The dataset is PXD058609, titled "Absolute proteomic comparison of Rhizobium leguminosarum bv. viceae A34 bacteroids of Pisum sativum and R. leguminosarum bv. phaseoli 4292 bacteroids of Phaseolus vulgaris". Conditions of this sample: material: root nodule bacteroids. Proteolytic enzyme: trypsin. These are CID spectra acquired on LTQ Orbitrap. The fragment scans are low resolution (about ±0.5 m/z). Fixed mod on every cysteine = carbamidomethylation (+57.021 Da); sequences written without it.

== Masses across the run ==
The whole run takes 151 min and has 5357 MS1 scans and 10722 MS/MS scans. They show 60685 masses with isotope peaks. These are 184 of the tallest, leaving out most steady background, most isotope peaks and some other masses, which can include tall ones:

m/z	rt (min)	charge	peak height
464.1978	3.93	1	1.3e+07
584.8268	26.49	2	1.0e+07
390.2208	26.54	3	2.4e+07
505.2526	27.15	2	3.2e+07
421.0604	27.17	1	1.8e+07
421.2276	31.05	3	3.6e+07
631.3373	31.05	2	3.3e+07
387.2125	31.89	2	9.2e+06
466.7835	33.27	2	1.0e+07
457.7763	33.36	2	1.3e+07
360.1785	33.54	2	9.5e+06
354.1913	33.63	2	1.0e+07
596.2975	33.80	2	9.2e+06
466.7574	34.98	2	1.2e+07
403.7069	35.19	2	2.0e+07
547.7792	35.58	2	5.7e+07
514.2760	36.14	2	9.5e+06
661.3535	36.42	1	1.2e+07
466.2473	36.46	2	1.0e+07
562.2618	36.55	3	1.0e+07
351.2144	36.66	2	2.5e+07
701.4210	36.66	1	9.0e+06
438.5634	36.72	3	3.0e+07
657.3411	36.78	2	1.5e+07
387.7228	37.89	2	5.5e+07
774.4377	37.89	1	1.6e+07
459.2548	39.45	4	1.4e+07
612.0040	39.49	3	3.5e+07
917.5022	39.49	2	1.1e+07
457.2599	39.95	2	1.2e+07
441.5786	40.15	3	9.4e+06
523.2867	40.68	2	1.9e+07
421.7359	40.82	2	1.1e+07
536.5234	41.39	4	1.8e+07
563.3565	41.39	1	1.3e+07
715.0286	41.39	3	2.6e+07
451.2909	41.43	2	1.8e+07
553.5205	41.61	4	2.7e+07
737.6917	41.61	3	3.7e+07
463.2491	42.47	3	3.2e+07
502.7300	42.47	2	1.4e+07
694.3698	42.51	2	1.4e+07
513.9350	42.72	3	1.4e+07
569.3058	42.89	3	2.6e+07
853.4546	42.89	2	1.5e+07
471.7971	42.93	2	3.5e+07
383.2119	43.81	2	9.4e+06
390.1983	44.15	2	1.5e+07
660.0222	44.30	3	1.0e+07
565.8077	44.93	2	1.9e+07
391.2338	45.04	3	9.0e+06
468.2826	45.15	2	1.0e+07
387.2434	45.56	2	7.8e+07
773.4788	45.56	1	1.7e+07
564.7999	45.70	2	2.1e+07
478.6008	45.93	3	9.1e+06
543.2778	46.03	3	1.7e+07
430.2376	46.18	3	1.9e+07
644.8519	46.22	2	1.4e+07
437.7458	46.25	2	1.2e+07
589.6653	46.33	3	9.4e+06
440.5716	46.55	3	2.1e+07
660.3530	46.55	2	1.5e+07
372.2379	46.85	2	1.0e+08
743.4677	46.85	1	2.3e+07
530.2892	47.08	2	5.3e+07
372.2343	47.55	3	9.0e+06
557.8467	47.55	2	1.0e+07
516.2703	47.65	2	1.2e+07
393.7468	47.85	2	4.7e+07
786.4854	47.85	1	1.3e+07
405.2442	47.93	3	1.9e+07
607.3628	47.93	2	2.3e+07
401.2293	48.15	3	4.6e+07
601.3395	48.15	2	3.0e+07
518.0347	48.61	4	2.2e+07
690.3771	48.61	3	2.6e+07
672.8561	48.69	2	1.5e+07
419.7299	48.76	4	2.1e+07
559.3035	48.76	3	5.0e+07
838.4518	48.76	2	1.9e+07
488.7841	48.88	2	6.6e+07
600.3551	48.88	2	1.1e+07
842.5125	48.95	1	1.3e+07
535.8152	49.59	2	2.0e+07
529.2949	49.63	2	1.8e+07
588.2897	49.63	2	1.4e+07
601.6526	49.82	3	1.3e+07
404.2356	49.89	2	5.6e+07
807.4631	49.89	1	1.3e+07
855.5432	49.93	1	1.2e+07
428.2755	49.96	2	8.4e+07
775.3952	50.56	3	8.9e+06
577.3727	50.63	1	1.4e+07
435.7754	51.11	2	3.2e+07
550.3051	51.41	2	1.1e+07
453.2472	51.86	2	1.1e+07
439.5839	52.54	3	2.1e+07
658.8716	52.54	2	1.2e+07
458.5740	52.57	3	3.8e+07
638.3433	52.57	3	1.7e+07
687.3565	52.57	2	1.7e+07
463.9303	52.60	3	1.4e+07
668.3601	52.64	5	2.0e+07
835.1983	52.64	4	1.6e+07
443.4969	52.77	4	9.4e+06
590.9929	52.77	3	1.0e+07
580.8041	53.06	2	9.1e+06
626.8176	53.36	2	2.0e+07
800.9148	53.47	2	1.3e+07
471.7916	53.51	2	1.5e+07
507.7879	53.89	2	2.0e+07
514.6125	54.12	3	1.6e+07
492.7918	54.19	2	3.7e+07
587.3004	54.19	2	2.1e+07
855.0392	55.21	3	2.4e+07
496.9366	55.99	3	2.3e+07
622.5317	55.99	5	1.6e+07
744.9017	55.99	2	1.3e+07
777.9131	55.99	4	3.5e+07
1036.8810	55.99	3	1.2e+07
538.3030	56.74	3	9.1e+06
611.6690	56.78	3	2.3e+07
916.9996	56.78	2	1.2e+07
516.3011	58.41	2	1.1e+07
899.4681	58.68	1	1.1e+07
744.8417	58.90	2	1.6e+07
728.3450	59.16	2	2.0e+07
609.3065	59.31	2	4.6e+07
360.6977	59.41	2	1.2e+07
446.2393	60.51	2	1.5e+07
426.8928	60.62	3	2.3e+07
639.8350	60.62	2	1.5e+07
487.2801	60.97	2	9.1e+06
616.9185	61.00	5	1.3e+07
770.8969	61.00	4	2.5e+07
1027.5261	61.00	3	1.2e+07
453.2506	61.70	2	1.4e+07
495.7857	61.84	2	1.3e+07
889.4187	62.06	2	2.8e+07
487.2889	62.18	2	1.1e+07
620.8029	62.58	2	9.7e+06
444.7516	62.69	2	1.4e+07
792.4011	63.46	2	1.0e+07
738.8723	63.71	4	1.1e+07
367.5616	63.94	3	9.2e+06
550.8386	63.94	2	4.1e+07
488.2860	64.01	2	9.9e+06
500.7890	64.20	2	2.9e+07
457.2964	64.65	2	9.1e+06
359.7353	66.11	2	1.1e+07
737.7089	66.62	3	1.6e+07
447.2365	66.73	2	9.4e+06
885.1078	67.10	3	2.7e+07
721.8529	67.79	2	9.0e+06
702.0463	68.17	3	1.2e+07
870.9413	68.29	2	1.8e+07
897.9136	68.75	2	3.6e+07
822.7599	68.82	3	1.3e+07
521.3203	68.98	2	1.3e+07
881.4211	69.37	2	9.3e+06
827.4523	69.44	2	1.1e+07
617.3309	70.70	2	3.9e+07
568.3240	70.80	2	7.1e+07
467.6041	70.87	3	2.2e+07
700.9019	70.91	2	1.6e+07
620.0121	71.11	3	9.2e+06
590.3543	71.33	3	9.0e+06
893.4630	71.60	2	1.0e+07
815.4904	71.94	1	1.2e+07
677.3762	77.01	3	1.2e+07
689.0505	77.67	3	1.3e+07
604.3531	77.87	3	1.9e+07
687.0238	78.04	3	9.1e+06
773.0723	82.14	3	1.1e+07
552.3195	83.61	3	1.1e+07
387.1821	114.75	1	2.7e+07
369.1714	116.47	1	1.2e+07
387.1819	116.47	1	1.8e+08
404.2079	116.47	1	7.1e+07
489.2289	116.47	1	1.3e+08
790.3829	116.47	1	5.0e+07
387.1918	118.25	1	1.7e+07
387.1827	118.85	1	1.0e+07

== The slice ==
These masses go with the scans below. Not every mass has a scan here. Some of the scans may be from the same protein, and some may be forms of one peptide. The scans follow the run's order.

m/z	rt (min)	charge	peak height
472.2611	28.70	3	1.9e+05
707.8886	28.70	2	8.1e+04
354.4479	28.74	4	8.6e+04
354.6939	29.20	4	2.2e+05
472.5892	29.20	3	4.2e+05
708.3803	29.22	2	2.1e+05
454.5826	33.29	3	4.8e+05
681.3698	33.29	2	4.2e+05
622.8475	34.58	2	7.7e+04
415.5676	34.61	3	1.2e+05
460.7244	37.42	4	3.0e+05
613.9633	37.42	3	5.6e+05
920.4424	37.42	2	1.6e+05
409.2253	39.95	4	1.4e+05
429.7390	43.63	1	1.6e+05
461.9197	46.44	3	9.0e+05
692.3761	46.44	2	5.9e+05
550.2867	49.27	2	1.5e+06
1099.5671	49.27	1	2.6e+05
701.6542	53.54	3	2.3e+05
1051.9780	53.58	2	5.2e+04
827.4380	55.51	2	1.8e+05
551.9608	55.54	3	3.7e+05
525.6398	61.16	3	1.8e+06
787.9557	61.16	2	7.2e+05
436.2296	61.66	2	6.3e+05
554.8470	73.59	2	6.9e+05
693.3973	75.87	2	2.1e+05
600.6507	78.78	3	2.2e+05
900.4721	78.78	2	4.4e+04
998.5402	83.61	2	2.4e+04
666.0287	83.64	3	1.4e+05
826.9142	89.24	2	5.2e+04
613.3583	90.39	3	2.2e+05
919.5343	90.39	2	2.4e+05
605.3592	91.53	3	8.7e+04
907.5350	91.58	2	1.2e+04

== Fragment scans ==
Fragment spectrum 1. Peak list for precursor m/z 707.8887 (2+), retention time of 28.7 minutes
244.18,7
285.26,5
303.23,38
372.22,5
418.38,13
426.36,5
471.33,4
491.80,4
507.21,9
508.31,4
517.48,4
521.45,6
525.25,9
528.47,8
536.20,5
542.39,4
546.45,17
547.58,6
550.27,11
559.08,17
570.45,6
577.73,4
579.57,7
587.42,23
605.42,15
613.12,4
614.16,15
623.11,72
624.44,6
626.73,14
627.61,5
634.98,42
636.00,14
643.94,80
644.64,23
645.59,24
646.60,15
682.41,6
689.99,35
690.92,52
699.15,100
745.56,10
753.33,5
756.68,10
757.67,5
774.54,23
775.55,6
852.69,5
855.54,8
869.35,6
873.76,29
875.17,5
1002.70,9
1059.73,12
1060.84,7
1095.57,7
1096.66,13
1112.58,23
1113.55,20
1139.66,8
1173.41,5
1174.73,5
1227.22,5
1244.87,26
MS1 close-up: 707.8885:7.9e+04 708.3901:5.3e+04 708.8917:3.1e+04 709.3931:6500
First choice: AVANGEVEVKDRK (prob. 99%)
Marked peaks: 303.23 = y2 | 418.38 = y3 | 546.45 = y4 | 645.59 = y5 | 774.54 = y6 | 873.76 = y7 | 1002.70 = y8 | 1059.73 = y9 | 587.42 = y10 2+ | 1244.87 = y11 | 623.11 = y11 2+ | 542.39 = b6 | 1112.58 = b11 | 634.98 = b12 2+ | 285.26 = y2-H2O | 528.47 = y4-H2O | 855.54 = y7-H2O | 614.16 = y11-H2O 2+ | 525.25 = b6-NH3 | 624.44 = b7-NH3 | 753.33 = b8-NH3 | 852.69 = b9-NH3 | 1095.57 = b11-NH3 | 699.15 = precursor-H2O 2+ | 547.58 = y4 isotope | 775.55 = y6 isotope | 1060.84 = y9 isotope | 1113.55 = b11 isotope

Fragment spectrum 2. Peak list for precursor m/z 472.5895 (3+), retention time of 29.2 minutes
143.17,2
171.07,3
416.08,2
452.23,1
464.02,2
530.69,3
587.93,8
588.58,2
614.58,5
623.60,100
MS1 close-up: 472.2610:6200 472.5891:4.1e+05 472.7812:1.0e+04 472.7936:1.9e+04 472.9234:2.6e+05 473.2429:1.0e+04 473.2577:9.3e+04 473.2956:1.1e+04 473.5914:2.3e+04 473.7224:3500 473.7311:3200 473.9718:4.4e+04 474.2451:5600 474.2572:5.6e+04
First choice: AVAN[Deamidated]GEVEVKDRK (prob. 55%)
Marked peaks: 530.69 = y9 2+ | 587.93 = y10 2+ | 623.60 = y11 2+ | 416.08 = y11 3+ | 171.07 = b2 | 143.17 = a2

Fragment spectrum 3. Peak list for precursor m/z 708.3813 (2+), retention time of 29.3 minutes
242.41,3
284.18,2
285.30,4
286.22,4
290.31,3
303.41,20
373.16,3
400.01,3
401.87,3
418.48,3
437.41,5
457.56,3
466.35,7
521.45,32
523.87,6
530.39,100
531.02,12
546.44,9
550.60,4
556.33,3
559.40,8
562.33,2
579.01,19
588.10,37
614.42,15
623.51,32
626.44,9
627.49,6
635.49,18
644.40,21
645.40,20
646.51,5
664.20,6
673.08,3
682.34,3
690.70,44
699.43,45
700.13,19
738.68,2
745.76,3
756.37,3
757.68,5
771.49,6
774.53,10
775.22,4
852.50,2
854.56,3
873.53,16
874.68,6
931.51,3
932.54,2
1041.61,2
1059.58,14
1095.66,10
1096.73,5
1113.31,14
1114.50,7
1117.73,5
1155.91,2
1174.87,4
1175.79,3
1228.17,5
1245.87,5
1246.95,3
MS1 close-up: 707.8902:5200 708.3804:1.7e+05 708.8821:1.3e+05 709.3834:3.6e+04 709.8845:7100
Relative to scan 1, the neutral mass is about 0.99 Da heavier. Recurring here: that scan's y2, y4, y6, y7, y9 and y11 2+.
First choice: AVAN[Deamidated]GEVEVKDRK (prob. 99%)
Marked peaks: 303.41 = y2 | 546.44 = y4 | 774.53 = y6 | 873.53 = y7 | 437.41 = y7 2+ | 1059.58 = y9 | 530.39 = y9 2+ | 588.10 = y10 2+ | 623.51 = y11 2+ | 673.08 = y12 2+ | 771.49 = b8 | 1113.31 = b11 | 635.49 = b12 2+ | 285.30 = y2-H2O | 286.22 = y2-NH3 | 756.37 = y6-H2O | 1041.61 = y9-H2O | 521.45 = y9-H2O 2+ | 579.01 = y10-H2O 2+ | 852.50 = b9-H2O | 1095.66 = b11-H2O | 626.44 = b12-H2O 2+ | 614.42 = y11-H2O 2+ or a7 | 699.43 = precursor-H2O 2+ | 874.68 = y7 isotope | 1096.73 = b11-H2O isotope | 1114.50 = b11 isotope

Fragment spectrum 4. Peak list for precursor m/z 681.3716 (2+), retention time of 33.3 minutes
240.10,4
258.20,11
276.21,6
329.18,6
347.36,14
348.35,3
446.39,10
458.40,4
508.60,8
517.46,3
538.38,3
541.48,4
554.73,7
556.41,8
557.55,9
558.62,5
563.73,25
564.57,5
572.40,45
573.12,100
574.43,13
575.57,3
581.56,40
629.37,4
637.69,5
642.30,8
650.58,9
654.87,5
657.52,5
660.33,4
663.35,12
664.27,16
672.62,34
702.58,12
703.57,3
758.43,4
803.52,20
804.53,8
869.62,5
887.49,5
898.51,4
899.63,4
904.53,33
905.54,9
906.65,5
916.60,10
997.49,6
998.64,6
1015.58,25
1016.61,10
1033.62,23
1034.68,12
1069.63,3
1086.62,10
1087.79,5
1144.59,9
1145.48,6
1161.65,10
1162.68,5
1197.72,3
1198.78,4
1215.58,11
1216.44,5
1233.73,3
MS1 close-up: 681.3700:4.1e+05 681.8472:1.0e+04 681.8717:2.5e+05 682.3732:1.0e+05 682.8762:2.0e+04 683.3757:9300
First choice: SIQETTKQVAEK (prob. 99%)
Marked peaks: 276.21 = y2 | 347.36 = y3 | 446.39 = y4 | 574.43 = y5 | 702.58 = y6 | 803.52 = y7 | 904.53 = y8 | 1033.62 = y9 | 517.46 = y9 2+ | 1161.65 = y10 | 581.56 = y10 2+ | 458.40 = b4 | 660.33 = b6 | 916.60 = b8 | 1015.58 = b9 | 1086.62 = b10 | 1215.58 = b11 | 258.20 = y2-H2O | 556.41 = y5-H2O | 887.49 = y8-NH3 | 1144.59 = y10-NH3 | 572.40 = y10-H2O 2+ | 642.30 = b6-H2O | 898.51 = b8-H2O | 997.49 = b9-H2O | 1069.63 = b10-NH3 | 1197.72 = b11-H2O | 1198.78 = b11-NH3 | 672.62 = precursor-H2O 2+ | 575.57 = y5 isotope | 703.57 = y6 isotope | 804.53 = y7 isotope | 905.54 = y8 isotope | 1034.68 = y9 isotope | 1087.79 = b10 isotope | 1145.48 = y10-NH3 isotope | 1162.68 = y10 isotope | 1216.44 = b11 isotope

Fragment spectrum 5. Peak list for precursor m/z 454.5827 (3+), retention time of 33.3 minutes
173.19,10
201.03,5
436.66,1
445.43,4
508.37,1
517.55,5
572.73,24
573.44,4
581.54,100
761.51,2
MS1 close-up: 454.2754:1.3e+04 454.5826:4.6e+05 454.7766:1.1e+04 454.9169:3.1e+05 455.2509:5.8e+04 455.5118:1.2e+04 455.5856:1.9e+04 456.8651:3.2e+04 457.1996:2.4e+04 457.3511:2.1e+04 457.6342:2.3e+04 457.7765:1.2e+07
First choice: SIQETTKQVAEK (prob. 90%)
Marked peaks: 517.55 = y9 2+ | 581.54 = y10 2+ | 201.03 = b2 | 173.19 = a2 | 572.73 = y10-H2O 2+ or y10-NH3 2+

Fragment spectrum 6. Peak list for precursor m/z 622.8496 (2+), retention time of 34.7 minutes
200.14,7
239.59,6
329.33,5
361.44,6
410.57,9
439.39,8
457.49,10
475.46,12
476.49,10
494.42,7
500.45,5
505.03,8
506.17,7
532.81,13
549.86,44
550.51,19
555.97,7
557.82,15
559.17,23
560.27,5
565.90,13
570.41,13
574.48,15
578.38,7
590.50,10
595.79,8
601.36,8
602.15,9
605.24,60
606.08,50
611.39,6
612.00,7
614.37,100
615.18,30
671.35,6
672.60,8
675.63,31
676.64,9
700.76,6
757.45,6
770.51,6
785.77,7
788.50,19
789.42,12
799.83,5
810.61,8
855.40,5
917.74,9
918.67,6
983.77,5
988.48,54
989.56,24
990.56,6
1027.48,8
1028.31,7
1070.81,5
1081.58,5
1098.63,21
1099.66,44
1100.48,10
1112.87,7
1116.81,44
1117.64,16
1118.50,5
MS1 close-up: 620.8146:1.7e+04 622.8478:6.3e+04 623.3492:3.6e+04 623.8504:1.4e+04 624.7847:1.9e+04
First choice: KQAELTVEQAK (prob. 99%)
Marked peaks: 475.46 = y4 | 574.48 = y5 | 675.63 = y6 | 788.50 = y7 | 917.74 = y8 | 988.48 = y9 | 1116.81 = y10 | 559.17 = y10 2+ | 457.49 = b4 | 570.41 = b5 | 671.35 = b6 | 1027.48 = b9 | 1098.63 = b10 | 1099.66 = y10-NH3 | 439.39 = b4-H2O | 1081.58 = b10-NH3 | 549.86 = b10 2+ or y10-H2O 2+ | 676.64 = y6 isotope | 789.42 = y7 isotope | 918.67 = y8 isotope | 989.56 = y9 isotope | 1100.48 = y10-NH3 isotope | 1117.64 = y10 isotope

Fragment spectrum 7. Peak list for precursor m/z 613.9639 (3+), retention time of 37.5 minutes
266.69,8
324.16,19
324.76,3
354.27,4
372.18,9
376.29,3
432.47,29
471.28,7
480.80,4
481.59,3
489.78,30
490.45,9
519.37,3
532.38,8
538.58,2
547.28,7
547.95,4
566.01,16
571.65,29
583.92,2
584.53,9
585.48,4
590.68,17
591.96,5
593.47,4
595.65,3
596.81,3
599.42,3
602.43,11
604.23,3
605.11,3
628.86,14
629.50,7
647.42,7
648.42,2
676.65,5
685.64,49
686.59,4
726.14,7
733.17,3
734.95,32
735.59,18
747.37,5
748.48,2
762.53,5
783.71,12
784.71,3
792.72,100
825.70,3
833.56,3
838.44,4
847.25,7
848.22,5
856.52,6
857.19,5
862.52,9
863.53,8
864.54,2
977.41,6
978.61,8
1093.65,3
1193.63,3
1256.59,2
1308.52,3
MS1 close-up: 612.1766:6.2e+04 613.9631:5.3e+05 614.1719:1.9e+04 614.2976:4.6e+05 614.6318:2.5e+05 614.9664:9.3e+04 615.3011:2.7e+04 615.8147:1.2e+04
First choice: AGKDVLYDDTDDRAGTK (prob. 99%)
Marked peaks: 376.29 = y4 | 532.38 = y5 | 266.69 = y5 2+ | 647.42 = y6 | 324.16 = y6 2+ | 762.53 = y7 | 432.47 = y8 2+ | 978.61 = y9 | 1093.65 = y10 | 547.28 = y10 2+ | 1256.59 = y11 | 628.86 = y11 2+ | 685.64 = y12 2+ | 734.95 = y13 2+ | 792.72 = y14 2+ | 856.52 = y15 2+ | 571.65 = y15 3+ | 590.68 = y16 3+ | 372.18 = b4 | 471.28 = b5 | 862.52 = b8 | 1193.63 = b11 | 783.71 = y14-H2O 2+ | 354.27 = b4-H2O | 584.53 = b6 or y16-H2O 3+ | 648.42 = y6 isotope

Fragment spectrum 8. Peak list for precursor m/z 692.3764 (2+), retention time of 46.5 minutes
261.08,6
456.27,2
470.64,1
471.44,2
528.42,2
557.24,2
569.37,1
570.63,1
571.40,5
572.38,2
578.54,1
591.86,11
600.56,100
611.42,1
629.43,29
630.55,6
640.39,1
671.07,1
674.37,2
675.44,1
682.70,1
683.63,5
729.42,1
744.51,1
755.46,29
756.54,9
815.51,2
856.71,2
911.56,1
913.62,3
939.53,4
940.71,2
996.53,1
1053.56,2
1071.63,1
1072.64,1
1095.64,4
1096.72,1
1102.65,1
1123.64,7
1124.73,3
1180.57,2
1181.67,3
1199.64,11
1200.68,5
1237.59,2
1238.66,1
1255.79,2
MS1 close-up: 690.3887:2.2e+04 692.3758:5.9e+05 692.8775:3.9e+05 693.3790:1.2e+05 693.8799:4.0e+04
First choice: AIPMRADTGPIGGK (prob. 99%)
Marked peaks: 261.08 = y3 | 528.42 = y6 | 629.43 = y7 | 1199.64 = y12 | 600.56 = y12 2+ | 755.46 = b7 | 913.62 = b9 | 1123.64 = b11 | 1180.57 = b12 | 1237.59 = b13 | 1181.67 = y12-H2O | 1095.64 = a11 | 683.63 = precursor-H2O 2+ | 630.55 = y7 isotope | 756.54 = b7 isotope | 1124.73 = b11 isotope | 1200.68 = y12 isotope | 1238.66 = b13 isotope

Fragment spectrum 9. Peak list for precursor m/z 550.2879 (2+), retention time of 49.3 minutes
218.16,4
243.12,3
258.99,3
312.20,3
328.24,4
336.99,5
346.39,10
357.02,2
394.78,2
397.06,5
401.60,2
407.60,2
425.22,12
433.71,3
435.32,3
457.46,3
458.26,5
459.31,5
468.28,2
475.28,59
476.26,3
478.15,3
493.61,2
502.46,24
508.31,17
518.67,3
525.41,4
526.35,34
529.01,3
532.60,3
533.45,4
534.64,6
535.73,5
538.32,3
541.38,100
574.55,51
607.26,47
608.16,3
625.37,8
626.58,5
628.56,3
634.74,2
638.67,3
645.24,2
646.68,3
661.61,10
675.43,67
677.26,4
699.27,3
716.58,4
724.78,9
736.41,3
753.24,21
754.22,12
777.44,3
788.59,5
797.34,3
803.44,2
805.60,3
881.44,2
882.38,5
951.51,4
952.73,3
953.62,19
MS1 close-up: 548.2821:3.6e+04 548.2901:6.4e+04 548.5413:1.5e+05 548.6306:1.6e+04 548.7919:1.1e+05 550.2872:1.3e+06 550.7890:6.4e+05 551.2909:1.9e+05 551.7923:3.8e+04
Against scan 6, this peptide measures about 145.12 Da lighter. Recurring here: that scan's y4, y5, y6 and y7. Shifted by that mass: that scan's b4 to 312.20 (b3 here), b5 to 425.22 (b4 here), b6 to 526.35 (b5 here), b9 to 882.38 (b8 here), b10 to 953.62 (b9 here).
First choice: [Gln->pyro-Glu]-QAELTVEQAK (prob. 99%)
Marked peaks: 218.16 = y2 | 346.39 = y3 | 475.28 = y4 | 574.55 = y5 | 675.43 = y6 | 788.59 = y7 | 312.20 = b3 | 425.22 = b4 | 526.35 = b5 | 625.37 = b6 | 882.38 = b8 | 953.62 = b9 | 328.24 = y3-H2O | 458.26 = y4-NH3 | 508.31 = b5-H2O | 607.26 = b6-H2O | 736.41 = b7-H2O | 541.38 = precursor-H2O 2+ | 476.26 = y4 isotope | 608.16 = b6-H2O isotope

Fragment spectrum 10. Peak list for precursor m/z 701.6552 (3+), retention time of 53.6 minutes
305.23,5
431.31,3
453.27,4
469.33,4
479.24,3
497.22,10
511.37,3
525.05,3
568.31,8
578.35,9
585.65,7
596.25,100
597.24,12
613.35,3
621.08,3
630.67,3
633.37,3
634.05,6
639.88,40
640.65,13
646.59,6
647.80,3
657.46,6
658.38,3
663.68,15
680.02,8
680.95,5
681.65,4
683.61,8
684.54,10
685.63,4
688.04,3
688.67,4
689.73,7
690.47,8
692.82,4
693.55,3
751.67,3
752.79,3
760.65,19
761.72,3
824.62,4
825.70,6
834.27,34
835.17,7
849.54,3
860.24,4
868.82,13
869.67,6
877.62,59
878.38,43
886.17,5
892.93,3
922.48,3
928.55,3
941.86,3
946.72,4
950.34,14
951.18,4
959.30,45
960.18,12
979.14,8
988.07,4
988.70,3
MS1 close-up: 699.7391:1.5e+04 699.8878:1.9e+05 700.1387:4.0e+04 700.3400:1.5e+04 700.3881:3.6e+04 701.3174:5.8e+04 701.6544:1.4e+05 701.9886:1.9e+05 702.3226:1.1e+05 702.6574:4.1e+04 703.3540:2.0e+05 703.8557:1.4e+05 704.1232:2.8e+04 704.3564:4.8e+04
First choice: DAYSFDLTREGAEHSYNK (prob. 99%)
Marked peaks: 511.37 = y4 | 596.25 = y10 2+ | 760.65 = y13 2+ | 834.27 = y14 2+ | 877.62 = y15 2+ | 959.30 = y16 2+ | 639.88 = y16 3+ | 663.68 = b12 2+ or y17 3+ | 868.82 = y15-H2O 2+ or y15-NH3 2+ | 950.34 = y16-H2O 2+ or y16-NH3 2+

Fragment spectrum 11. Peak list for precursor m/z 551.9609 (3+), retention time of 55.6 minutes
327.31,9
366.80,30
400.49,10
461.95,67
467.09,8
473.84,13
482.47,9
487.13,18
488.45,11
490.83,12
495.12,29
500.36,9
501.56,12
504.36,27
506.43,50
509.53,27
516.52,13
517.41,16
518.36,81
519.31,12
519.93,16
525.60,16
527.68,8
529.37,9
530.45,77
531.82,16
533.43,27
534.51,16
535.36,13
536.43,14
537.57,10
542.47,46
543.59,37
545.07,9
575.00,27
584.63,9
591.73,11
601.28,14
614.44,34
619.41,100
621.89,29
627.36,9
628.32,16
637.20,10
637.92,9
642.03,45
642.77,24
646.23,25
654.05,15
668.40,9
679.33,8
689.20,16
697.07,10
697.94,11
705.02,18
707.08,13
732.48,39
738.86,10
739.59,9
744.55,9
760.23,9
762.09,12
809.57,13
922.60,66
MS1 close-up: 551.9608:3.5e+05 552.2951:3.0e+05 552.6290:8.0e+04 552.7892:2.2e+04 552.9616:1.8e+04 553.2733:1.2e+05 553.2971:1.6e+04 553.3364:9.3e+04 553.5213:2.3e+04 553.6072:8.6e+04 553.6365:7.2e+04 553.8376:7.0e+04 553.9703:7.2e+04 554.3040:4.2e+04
First choice: MLSHGEPGLIINTGSK (prob. 90%)
Marked peaks: 506.43 = y5 | 619.41 = y6 | 732.48 = y7 | 500.36 = y10 2+ | 762.09 = y15 2+ | 809.57 = b8 | 922.60 = b9 | 461.95 = b9 2+ | 518.36 = b10 2+ | 575.00 = b11 2+

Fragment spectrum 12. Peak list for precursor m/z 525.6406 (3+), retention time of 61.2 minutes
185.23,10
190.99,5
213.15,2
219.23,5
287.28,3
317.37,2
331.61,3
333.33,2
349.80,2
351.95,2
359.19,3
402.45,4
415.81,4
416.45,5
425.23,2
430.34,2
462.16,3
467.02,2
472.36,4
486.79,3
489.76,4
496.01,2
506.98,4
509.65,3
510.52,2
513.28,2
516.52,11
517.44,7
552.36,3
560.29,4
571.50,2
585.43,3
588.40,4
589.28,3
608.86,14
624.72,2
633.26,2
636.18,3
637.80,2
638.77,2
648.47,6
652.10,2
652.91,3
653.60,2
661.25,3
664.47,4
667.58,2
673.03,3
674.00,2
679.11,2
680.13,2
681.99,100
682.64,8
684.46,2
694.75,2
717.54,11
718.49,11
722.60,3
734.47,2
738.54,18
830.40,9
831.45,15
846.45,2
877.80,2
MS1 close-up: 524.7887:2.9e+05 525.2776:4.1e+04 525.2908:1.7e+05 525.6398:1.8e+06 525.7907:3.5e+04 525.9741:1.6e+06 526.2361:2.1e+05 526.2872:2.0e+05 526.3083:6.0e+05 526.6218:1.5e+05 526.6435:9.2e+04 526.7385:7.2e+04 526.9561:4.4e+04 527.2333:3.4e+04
First choice: VLGGEGAHGVIILSPR (prob. 99%)
Marked peaks: 359.19 = y3 | 472.36 = y4 | 585.43 = y5 | 560.29 = y11 2+ | 653.60 = y13 2+ | 681.99 = y14 2+ | 738.54 = y15 2+ | 513.28 = b6 | 608.86 = b13 2+ | 185.23 = a2

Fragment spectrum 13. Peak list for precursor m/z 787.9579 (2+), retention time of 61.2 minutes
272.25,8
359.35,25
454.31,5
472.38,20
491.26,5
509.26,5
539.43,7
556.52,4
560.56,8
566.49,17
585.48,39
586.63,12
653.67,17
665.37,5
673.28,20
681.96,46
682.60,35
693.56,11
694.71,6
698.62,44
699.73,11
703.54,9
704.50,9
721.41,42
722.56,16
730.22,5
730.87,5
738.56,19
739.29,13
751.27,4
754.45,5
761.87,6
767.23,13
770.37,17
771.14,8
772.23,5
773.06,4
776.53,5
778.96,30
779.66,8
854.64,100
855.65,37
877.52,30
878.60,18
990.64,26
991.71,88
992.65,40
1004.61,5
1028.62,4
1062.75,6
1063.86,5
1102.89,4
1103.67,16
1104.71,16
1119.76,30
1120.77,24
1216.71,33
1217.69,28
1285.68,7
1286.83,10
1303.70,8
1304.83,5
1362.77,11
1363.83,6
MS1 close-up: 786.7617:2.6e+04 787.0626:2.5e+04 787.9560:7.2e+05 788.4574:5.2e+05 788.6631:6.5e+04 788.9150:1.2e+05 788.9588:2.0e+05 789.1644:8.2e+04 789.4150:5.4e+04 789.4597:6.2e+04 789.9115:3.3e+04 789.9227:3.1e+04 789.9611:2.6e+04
The same neutral mass as scan 12, at another charge and at about the same time. The peaks in common include that scan's y3, y4, y5, y11 2+, y13 2+, y14 2+ and y15 2+.
First choice: VLGGEGAHGVIILSPR (prob. 99%)
Marked peaks: 272.25 = y2 | 359.35 = y3 | 472.38 = y4 | 585.48 = y5 | 698.62 = y6 | 854.64 = y8 | 991.71 = y9 | 1062.75 = y10 | 1119.76 = y11 | 560.56 = y11 2+ | 653.67 = y13 2+ | 1362.77 = y14 | 681.96 = y14 2+ | 738.56 = y15 2+ | 721.41 = b8 | 877.52 = b10 | 990.64 = b11 | 1103.67 = b12 | 1216.71 = b13 | 1303.70 = b14 | 454.31 = y4-H2O | 566.49 = b7-H2O | 1285.68 = b14-H2O | 556.52 = a7 | 778.96 = precursor-H2O 2+ | 586.63 = y5 isotope | 699.73 = y6 isotope | 722.56 = b8 isotope | 855.65 = y8 isotope | 878.60 = b10 isotope | 992.65 = y9 isotope | 1063.86 = y10 isotope | 1120.77 = y11 isotope | 1217.69 = b13 isotope | 1304.83 = b14 isotope | 1363.83 = y14 isotope

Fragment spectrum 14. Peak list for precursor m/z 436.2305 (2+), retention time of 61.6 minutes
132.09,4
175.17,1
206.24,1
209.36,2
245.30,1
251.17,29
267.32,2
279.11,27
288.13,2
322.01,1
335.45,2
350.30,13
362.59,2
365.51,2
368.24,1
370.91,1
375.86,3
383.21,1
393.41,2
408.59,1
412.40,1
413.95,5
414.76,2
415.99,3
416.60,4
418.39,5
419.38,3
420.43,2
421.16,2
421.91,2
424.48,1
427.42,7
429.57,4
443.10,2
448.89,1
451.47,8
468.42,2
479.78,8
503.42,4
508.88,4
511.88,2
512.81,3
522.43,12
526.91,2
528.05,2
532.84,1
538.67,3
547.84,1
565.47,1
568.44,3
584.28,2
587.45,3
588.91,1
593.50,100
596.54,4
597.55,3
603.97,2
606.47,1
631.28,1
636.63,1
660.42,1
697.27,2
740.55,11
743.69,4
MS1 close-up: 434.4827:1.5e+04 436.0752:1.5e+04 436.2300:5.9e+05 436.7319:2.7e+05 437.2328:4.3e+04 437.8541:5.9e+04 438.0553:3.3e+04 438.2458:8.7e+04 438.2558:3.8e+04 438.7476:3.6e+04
First choice: MFAAYLR (prob. 99%)
Marked peaks: 451.47 = y3 | 522.43 = y4 | 593.50 = y5 | 740.55 = y6 | 279.11 = b2 | 350.30 = b3 | 584.28 = b5 | 251.17 = a2 | 427.42 = precursor-H2O 2+

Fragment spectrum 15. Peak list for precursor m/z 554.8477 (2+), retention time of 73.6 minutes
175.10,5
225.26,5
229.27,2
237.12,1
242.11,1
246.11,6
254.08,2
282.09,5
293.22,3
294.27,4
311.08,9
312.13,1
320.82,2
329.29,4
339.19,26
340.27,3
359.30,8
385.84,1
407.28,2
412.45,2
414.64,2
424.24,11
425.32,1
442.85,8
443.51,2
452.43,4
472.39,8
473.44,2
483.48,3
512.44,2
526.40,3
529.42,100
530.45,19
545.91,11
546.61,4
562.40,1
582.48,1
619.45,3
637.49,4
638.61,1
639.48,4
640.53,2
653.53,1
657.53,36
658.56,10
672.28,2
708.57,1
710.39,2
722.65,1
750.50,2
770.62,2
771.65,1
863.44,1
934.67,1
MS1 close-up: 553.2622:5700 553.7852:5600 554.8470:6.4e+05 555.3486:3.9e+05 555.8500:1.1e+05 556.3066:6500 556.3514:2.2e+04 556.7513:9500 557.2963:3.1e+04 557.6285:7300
First choice: [Gln->pyro-Glu]-QLGGLKGLIAR (prob. 99%)
Marked peaks: 175.10 = y1 | 246.11 = y2 | 359.30 = y3 | 472.39 = y4 | 529.42 = y5 | 657.53 = y6 | 329.29 = y6 2+ | 442.85 = y9 2+ | 225.26 = b2 | 282.09 = b3 | 339.19 = b4 | 452.43 = b5 | 637.49 = b7 | 639.48 = y6-H2O | 619.45 = b7-H2O | 311.08 = a4 | 424.24 = a5 | 545.91 = precursor-H2O 2+ | 473.44 = y4 isotope | 530.45 = y5 isotope | 638.61 = b7 isotope | 658.56 = y6 isotope

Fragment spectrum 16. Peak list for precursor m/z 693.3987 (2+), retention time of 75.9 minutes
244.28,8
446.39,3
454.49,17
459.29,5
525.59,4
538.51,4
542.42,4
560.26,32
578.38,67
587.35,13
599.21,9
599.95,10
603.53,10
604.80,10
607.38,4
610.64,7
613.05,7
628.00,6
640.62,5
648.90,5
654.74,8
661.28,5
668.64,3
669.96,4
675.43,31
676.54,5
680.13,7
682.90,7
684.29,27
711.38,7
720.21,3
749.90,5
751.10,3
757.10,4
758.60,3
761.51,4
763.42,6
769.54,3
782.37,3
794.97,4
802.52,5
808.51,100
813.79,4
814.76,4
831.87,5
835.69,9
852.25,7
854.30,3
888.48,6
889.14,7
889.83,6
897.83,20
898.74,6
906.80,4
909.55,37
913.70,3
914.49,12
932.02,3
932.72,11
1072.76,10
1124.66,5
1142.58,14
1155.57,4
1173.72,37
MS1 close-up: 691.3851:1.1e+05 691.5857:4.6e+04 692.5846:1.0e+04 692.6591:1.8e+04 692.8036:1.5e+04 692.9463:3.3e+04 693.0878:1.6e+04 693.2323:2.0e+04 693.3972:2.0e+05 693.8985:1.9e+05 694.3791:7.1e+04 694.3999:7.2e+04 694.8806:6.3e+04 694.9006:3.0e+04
First choice: LVTYTPAWPLPK (prob. 99%)
Marked peaks: 244.28 = y2 | 454.49 = y4 | 640.62 = y5 | 711.38 = y6 | 808.51 = y7 | 909.55 = y8 | 1072.76 = y9 | 1173.72 = y10 | 587.35 = y10 2+ | 578.38 = b5 | 675.43 = b6 | 932.72 = b8 | 1142.58 = b10 | 459.29 = b4-H2O | 560.26 = b5-H2O | 914.49 = b8-H2O | 1124.66 = b10-H2O | 684.29 = precursor-H2O 2+ | 676.54 = b6 isotope

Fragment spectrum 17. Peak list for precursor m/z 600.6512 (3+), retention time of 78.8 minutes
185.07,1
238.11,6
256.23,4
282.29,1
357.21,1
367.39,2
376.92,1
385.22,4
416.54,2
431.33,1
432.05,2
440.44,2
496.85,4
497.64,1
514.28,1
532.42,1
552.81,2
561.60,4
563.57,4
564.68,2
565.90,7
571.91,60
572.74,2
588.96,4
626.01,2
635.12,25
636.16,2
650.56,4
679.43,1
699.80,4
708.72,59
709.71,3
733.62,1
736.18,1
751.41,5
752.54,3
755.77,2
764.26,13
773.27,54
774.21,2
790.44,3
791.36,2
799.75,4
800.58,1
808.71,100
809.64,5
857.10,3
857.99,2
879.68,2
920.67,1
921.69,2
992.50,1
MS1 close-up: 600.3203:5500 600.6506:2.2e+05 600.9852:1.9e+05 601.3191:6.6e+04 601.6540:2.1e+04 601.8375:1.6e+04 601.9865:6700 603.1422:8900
First choice: SPAEFFELQTSFIRK (prob. 98%)
Marked peaks: 416.54 = y3 | 563.57 = y4 | 650.56 = y5 | 751.41 = y6 | 496.85 = y8 2+ | 561.60 = y9 2+ | 635.12 = y10 2+ | 708.72 = y11 2+ | 773.27 = y12 2+ | 808.71 = y13 2+ | 857.10 = y14 2+ | 571.91 = y14 3+ | 256.23 = b3 | 385.22 = b4 | 764.26 = y12-H2O 2+ | 790.44 = b7-H2O | 564.68 = y4 isotope | 752.54 = y6 isotope

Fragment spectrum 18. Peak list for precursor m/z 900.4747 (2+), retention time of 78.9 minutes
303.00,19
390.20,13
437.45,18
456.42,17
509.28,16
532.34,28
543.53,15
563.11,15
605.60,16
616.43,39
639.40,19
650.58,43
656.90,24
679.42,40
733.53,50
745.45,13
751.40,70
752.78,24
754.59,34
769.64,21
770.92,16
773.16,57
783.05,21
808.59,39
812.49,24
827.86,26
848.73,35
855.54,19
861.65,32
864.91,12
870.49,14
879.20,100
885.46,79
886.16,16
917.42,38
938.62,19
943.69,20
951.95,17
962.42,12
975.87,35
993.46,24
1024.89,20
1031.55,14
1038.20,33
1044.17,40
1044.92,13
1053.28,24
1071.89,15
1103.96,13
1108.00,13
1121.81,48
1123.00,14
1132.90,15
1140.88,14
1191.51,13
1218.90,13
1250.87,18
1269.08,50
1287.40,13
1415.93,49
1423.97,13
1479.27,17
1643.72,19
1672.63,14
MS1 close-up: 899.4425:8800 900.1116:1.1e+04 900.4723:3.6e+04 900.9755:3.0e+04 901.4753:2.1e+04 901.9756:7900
The same neutral mass as scan 17, at another charge and at about the same time. The peaks in common include that scan's y5, y6 and y12 2+.
First choice: SPAEFFELQTSFIRK (prob. 98%)
Marked peaks: 650.58 = y5 | 751.40 = y6 | 1121.81 = y9 | 1269.08 = y10 | 1415.93 = y11 | 773.16 = y12 2+ | 532.34 = b5 | 679.42 = b6 | 827.86 = b14 2+ | 1250.87 = y10-H2O | 1031.55 = b9-H2O | 808.59 = b7 or y13 2+ | 1123.00 = y9 isotope

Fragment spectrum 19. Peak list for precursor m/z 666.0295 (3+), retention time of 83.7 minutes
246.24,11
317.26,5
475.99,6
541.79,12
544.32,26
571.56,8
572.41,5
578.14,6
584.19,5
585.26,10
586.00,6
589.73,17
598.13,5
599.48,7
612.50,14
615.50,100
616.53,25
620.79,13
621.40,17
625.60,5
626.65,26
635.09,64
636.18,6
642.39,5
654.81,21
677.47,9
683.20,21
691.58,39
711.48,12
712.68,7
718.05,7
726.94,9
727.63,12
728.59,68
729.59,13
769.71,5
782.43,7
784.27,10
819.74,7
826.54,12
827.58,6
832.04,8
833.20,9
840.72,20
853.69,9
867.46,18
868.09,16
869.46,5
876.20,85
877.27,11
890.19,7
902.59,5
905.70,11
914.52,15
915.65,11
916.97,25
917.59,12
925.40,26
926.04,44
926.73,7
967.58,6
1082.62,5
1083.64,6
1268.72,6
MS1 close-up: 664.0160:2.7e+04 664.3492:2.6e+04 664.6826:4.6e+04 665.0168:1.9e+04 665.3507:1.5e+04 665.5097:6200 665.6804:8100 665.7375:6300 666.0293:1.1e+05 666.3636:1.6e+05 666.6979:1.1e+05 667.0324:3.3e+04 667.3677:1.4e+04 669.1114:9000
First choice: VIHDFVAANDWIANLAVK (prob. 99%)
Marked peaks: 246.24 = y2 | 317.26 = y3 | 544.32 = y5 | 615.50 = y6 | 728.59 = y7 | 914.52 = y8 | 612.50 = b5 | 711.48 = b6 | 782.43 = b7 | 853.69 = b8 | 967.58 = b9 | 1082.62 = b10 | 541.79 = b10 2+ | 1268.72 = b11 | 635.09 = b11 2+ | 691.58 = b12 2+ | 726.94 = b13 2+ | 784.27 = b14 2+ | 840.72 = b15 2+ | 876.20 = b16 2+ | 925.40 = b17 2+ | 718.05 = b13-H2O 2+ | 616.53 = y6 isotope | 729.59 = y7 isotope | 915.65 = y8 isotope

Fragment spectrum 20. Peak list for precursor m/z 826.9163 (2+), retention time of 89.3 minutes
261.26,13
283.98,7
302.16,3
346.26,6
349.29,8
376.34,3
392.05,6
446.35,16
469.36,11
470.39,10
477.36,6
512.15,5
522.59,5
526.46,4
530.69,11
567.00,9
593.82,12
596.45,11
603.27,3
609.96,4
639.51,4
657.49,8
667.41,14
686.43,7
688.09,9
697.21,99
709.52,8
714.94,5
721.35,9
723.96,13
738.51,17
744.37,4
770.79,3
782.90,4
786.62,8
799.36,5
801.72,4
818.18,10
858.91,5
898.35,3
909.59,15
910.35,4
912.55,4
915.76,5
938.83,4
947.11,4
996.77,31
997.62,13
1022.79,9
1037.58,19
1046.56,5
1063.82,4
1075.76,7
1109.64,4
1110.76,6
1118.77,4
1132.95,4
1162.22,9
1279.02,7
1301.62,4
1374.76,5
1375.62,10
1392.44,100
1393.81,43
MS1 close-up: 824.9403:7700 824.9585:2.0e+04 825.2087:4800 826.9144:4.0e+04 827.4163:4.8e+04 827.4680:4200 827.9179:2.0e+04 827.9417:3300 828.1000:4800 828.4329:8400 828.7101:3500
First choice: LM[Oxidation]PWLSWAFETQK (prob. 90%)
Marked peaks: 376.34 = y3 | 909.59 = y7 | 996.77 = y8 | 1109.64 = y9 | 1392.44 = y11 | 697.21 = y11 2+ | 261.26 = b2 | 657.49 = b5 | 744.37 = b6 | 446.35 = y7-H2O 2+ | 1374.76 = y11-H2O | 688.09 = y11-H2O 2+ | 526.46 = b4-H2O | 912.55 = b7-H2O | 818.18 = precursor-H2O 2+ | 997.62 = y8 isotope

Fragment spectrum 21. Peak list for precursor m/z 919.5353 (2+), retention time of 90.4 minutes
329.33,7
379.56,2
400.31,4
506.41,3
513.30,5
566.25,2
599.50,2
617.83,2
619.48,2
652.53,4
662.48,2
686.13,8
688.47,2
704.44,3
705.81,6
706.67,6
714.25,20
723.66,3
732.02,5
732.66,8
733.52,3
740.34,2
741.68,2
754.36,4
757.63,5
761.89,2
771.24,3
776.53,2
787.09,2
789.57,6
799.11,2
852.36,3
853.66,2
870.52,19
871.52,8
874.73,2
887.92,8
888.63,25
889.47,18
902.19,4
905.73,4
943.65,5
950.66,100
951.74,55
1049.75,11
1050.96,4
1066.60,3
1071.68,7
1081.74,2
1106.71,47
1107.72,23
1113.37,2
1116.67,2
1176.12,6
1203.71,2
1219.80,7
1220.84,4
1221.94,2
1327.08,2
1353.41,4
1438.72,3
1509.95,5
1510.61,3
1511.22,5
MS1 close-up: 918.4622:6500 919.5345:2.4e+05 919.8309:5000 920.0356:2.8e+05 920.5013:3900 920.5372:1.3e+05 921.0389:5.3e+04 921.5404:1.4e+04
First choice: FATADLIGVPVQIIAGPR (prob. 99%)
Marked peaks: 329.33 = y3 | 400.31 = y4 | 513.30 = y5 | 754.36 = y7 | 853.66 = y8 | 950.66 = y9 | 1049.75 = y10 | 1106.71 = y11 | 1219.80 = y12 | 506.41 = b5 | 619.48 = b6 | 732.66 = b7 | 789.57 = b8 | 888.63 = b9 | 1438.72 = b14 | 1509.95 = b15 | 714.25 = b7-H2O | 870.52 = b9-H2O | 1066.60 = b11-H2O | 704.44 = a7 | 733.52 = b7 isotope | 871.52 = b9-H2O isotope | 951.74 = y9 isotope | 1107.72 = y11 isotope | 1220.84 = y12 isotope

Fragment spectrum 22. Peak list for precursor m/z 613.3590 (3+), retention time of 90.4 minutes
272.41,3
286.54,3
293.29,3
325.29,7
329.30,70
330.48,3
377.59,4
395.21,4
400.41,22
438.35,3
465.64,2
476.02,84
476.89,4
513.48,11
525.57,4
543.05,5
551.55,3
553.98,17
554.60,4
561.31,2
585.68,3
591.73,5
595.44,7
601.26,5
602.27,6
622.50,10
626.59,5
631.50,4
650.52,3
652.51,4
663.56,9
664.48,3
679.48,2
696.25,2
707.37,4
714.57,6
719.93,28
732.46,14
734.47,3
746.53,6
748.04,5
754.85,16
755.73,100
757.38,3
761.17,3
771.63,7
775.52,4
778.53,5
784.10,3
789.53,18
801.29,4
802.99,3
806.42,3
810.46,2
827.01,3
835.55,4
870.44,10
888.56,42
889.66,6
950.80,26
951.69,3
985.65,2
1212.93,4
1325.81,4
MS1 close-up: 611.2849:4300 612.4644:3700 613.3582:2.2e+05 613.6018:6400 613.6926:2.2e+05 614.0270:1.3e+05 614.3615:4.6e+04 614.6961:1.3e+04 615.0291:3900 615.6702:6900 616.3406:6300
Same neutral mass as scan 21, at another charge and at about the same time. The peaks in common include scan 21's b7, b8, b9, y3, y4, y5 and y9.
First choice: FATADLIGVPVQIIAGPR (prob. 99%)
Marked peaks: 272.41 = y2 | 329.30 = y3 | 400.41 = y4 | 513.48 = y5 | 626.59 = y6 | 950.80 = y9 | 476.02 = y9 2+ | 525.57 = y10 2+ | 553.98 = y11 2+ | 732.46 = b7 | 789.53 = b8 | 888.56 = b9 | 985.65 = b10 | 543.05 = b11 2+ | 1212.93 = b12 | 1325.81 = b13 | 663.56 = b13 2+ | 719.93 = b14 2+ | 755.73 = b15 2+ | 784.10 = b16 2+ | 714.57 = b7-H2O | 771.63 = b8-H2O | 889.66 = b9 isotope | 951.69 = y9 isotope

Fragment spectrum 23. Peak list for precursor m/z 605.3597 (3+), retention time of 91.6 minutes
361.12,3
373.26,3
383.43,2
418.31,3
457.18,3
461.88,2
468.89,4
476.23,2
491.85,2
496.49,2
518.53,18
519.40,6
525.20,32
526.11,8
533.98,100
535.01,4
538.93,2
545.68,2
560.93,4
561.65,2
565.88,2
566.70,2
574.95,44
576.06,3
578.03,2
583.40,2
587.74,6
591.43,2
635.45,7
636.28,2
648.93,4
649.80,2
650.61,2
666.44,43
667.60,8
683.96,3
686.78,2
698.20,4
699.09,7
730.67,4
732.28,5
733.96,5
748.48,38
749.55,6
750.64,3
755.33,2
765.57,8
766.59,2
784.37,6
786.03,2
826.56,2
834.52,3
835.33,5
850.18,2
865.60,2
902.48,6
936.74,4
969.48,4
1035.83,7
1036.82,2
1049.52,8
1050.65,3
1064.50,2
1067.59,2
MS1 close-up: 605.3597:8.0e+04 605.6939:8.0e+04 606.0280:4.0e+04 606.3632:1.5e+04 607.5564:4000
First choice: ISAHLLIPGFVFTGLTK (prob. 99%)
Marked peaks: 418.31 = y4 | 666.44 = y6 | 765.57 = y7 | 969.48 = y9 | 533.98 = y10 2+ | 635.45 = b6 | 748.48 = b7 | 902.48 = b9 | 525.20 = b10 2+ | 574.95 = b11 2+ | 636.28 = b6 isotope | 667.60 = y6 isotope | 749.55 = b7 isotope | 766.59 = y7 isotope

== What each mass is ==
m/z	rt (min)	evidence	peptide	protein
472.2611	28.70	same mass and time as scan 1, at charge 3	AVANGEVEVKDRK	proS
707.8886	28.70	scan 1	AVANGEVEVKDRK	proS
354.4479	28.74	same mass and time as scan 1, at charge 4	AVANGEVEVKDRK	proS
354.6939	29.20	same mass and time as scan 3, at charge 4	AVAN[Deamidated]GEVEVKDRK	proS
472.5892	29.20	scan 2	AVAN[Deamidated]GEVEVKDRK (uncertain)	proS, if the peptide is right
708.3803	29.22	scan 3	AVAN[Deamidated]GEVEVKDRK	proS
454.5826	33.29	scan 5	SIQETTKQVAEK	Phasin (A0A2Z4YJA2)
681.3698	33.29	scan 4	SIQETTKQVAEK	Phasin (A0A2Z4YJA2)
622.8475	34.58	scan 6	KQAELTVEQAK	Phasin (A0A2Z4YJA2)
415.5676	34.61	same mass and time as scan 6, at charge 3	KQAELTVEQAK	Phasin (A0A2Z4YJA2)
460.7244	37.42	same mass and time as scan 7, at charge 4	AGKDVLYDDTDDRAGTK	proS
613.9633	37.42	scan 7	AGKDVLYDDTDDRAGTK	proS
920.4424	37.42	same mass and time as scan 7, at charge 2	AGKDVLYDDTDDRAGTK	proS
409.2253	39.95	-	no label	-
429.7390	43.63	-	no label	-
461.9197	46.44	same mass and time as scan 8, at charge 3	AIPMRADTGPIGGK	proS
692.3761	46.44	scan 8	AIPMRADTGPIGGK	proS
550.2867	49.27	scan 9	[Gln->pyro-Glu]-QAELTVEQAK	Phasin (A0A2Z4YJA2)
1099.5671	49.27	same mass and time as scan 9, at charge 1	[Gln->pyro-Glu]-QAELTVEQAK	Phasin (A0A2Z4YJA2)
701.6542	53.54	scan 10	DAYSFDLTREGAEHSYNK	proS
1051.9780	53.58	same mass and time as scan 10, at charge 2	DAYSFDLTREGAEHSYNK	proS
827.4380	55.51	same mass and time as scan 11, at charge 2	MLSHGEPGLIINTGSK	Short-chain dehydrogenase (A0A1L3ZEP6)
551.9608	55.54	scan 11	MLSHGEPGLIINTGSK	Short-chain dehydrogenase (A0A1L3ZEP6)
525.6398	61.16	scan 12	VLGGEGAHGVIILSPR	phosphoserine transaminase (A0A6P0DLB4)
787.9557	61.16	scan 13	VLGGEGAHGVIILSPR	phosphoserine transaminase (A0A6P0DLB4)
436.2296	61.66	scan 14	MFAAYLR	proS
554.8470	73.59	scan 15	[Gln->pyro-Glu]-QLGGLKGLIAR	phosphoserine transaminase (A0A6P0DLB4)
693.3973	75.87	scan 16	LVTYTPAWPLPK	phosphoserine transaminase (A0A6P0DLB4)
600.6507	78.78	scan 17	SPAEFFELQTSFIRK	Phasin (A0A2Z4YJA2)
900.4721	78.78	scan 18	SPAEFFELQTSFIRK	Phasin (A0A2Z4YJA2)
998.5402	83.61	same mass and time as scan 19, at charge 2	VIHDFVAANDWIANLAVK	phosphoserine transaminase (A0A6P0DLB4)
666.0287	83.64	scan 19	VIHDFVAANDWIANLAVK	phosphoserine transaminase (A0A6P0DLB4)
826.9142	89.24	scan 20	LM[Oxidation]PWLSWAFETQK	phosphoserine transaminase (A0A6P0DLB4)
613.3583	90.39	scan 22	FATADLIGVPVQIIAGPR	proS
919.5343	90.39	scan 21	FATADLIGVPVQIIAGPR	proS
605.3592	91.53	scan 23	ISAHLLIPGFVFTGLTK	Short-chain dehydrogenase (A0A1L3ZEP6)
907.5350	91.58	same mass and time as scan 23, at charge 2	ISAHLLIPGFVFTGLTK	Short-chain dehydrogenase (A0A1L3ZEP6)

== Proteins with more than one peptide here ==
- Scans 1, 3, 7, 8, 10, 14, 21 and 22: 6 peptides of Proline--tRNA ligase (proS, A0A2Z4Y9D3). These scans cover residues 159-183, 192-205 and 375-422 of its 440 residues. Scan 2 may belong here too.
- Scans 4, 5, 6, 9, 17 and 18: 4 peptides of Phasin (DLJ82_3759, A0A2Z4YJA2). These scans cover residues 94-130 of its 149 residues.
- Scans 11 and 23: 2 peptides of Short-chain dehydrogenase (BMW22_23170, A0A1L3ZEP6). These scans cover residues 143-158 and 196-212 of its 291 residues.
- Scans 12, 13, 15, 16, 19 and 20: 5 peptides of phosphoserine transaminase (GUK36_25755, A0A6P0DLB4). These scans cover residues 195-210, 215-226, 266-276, 283-300 and 372-384 of its 392 residues.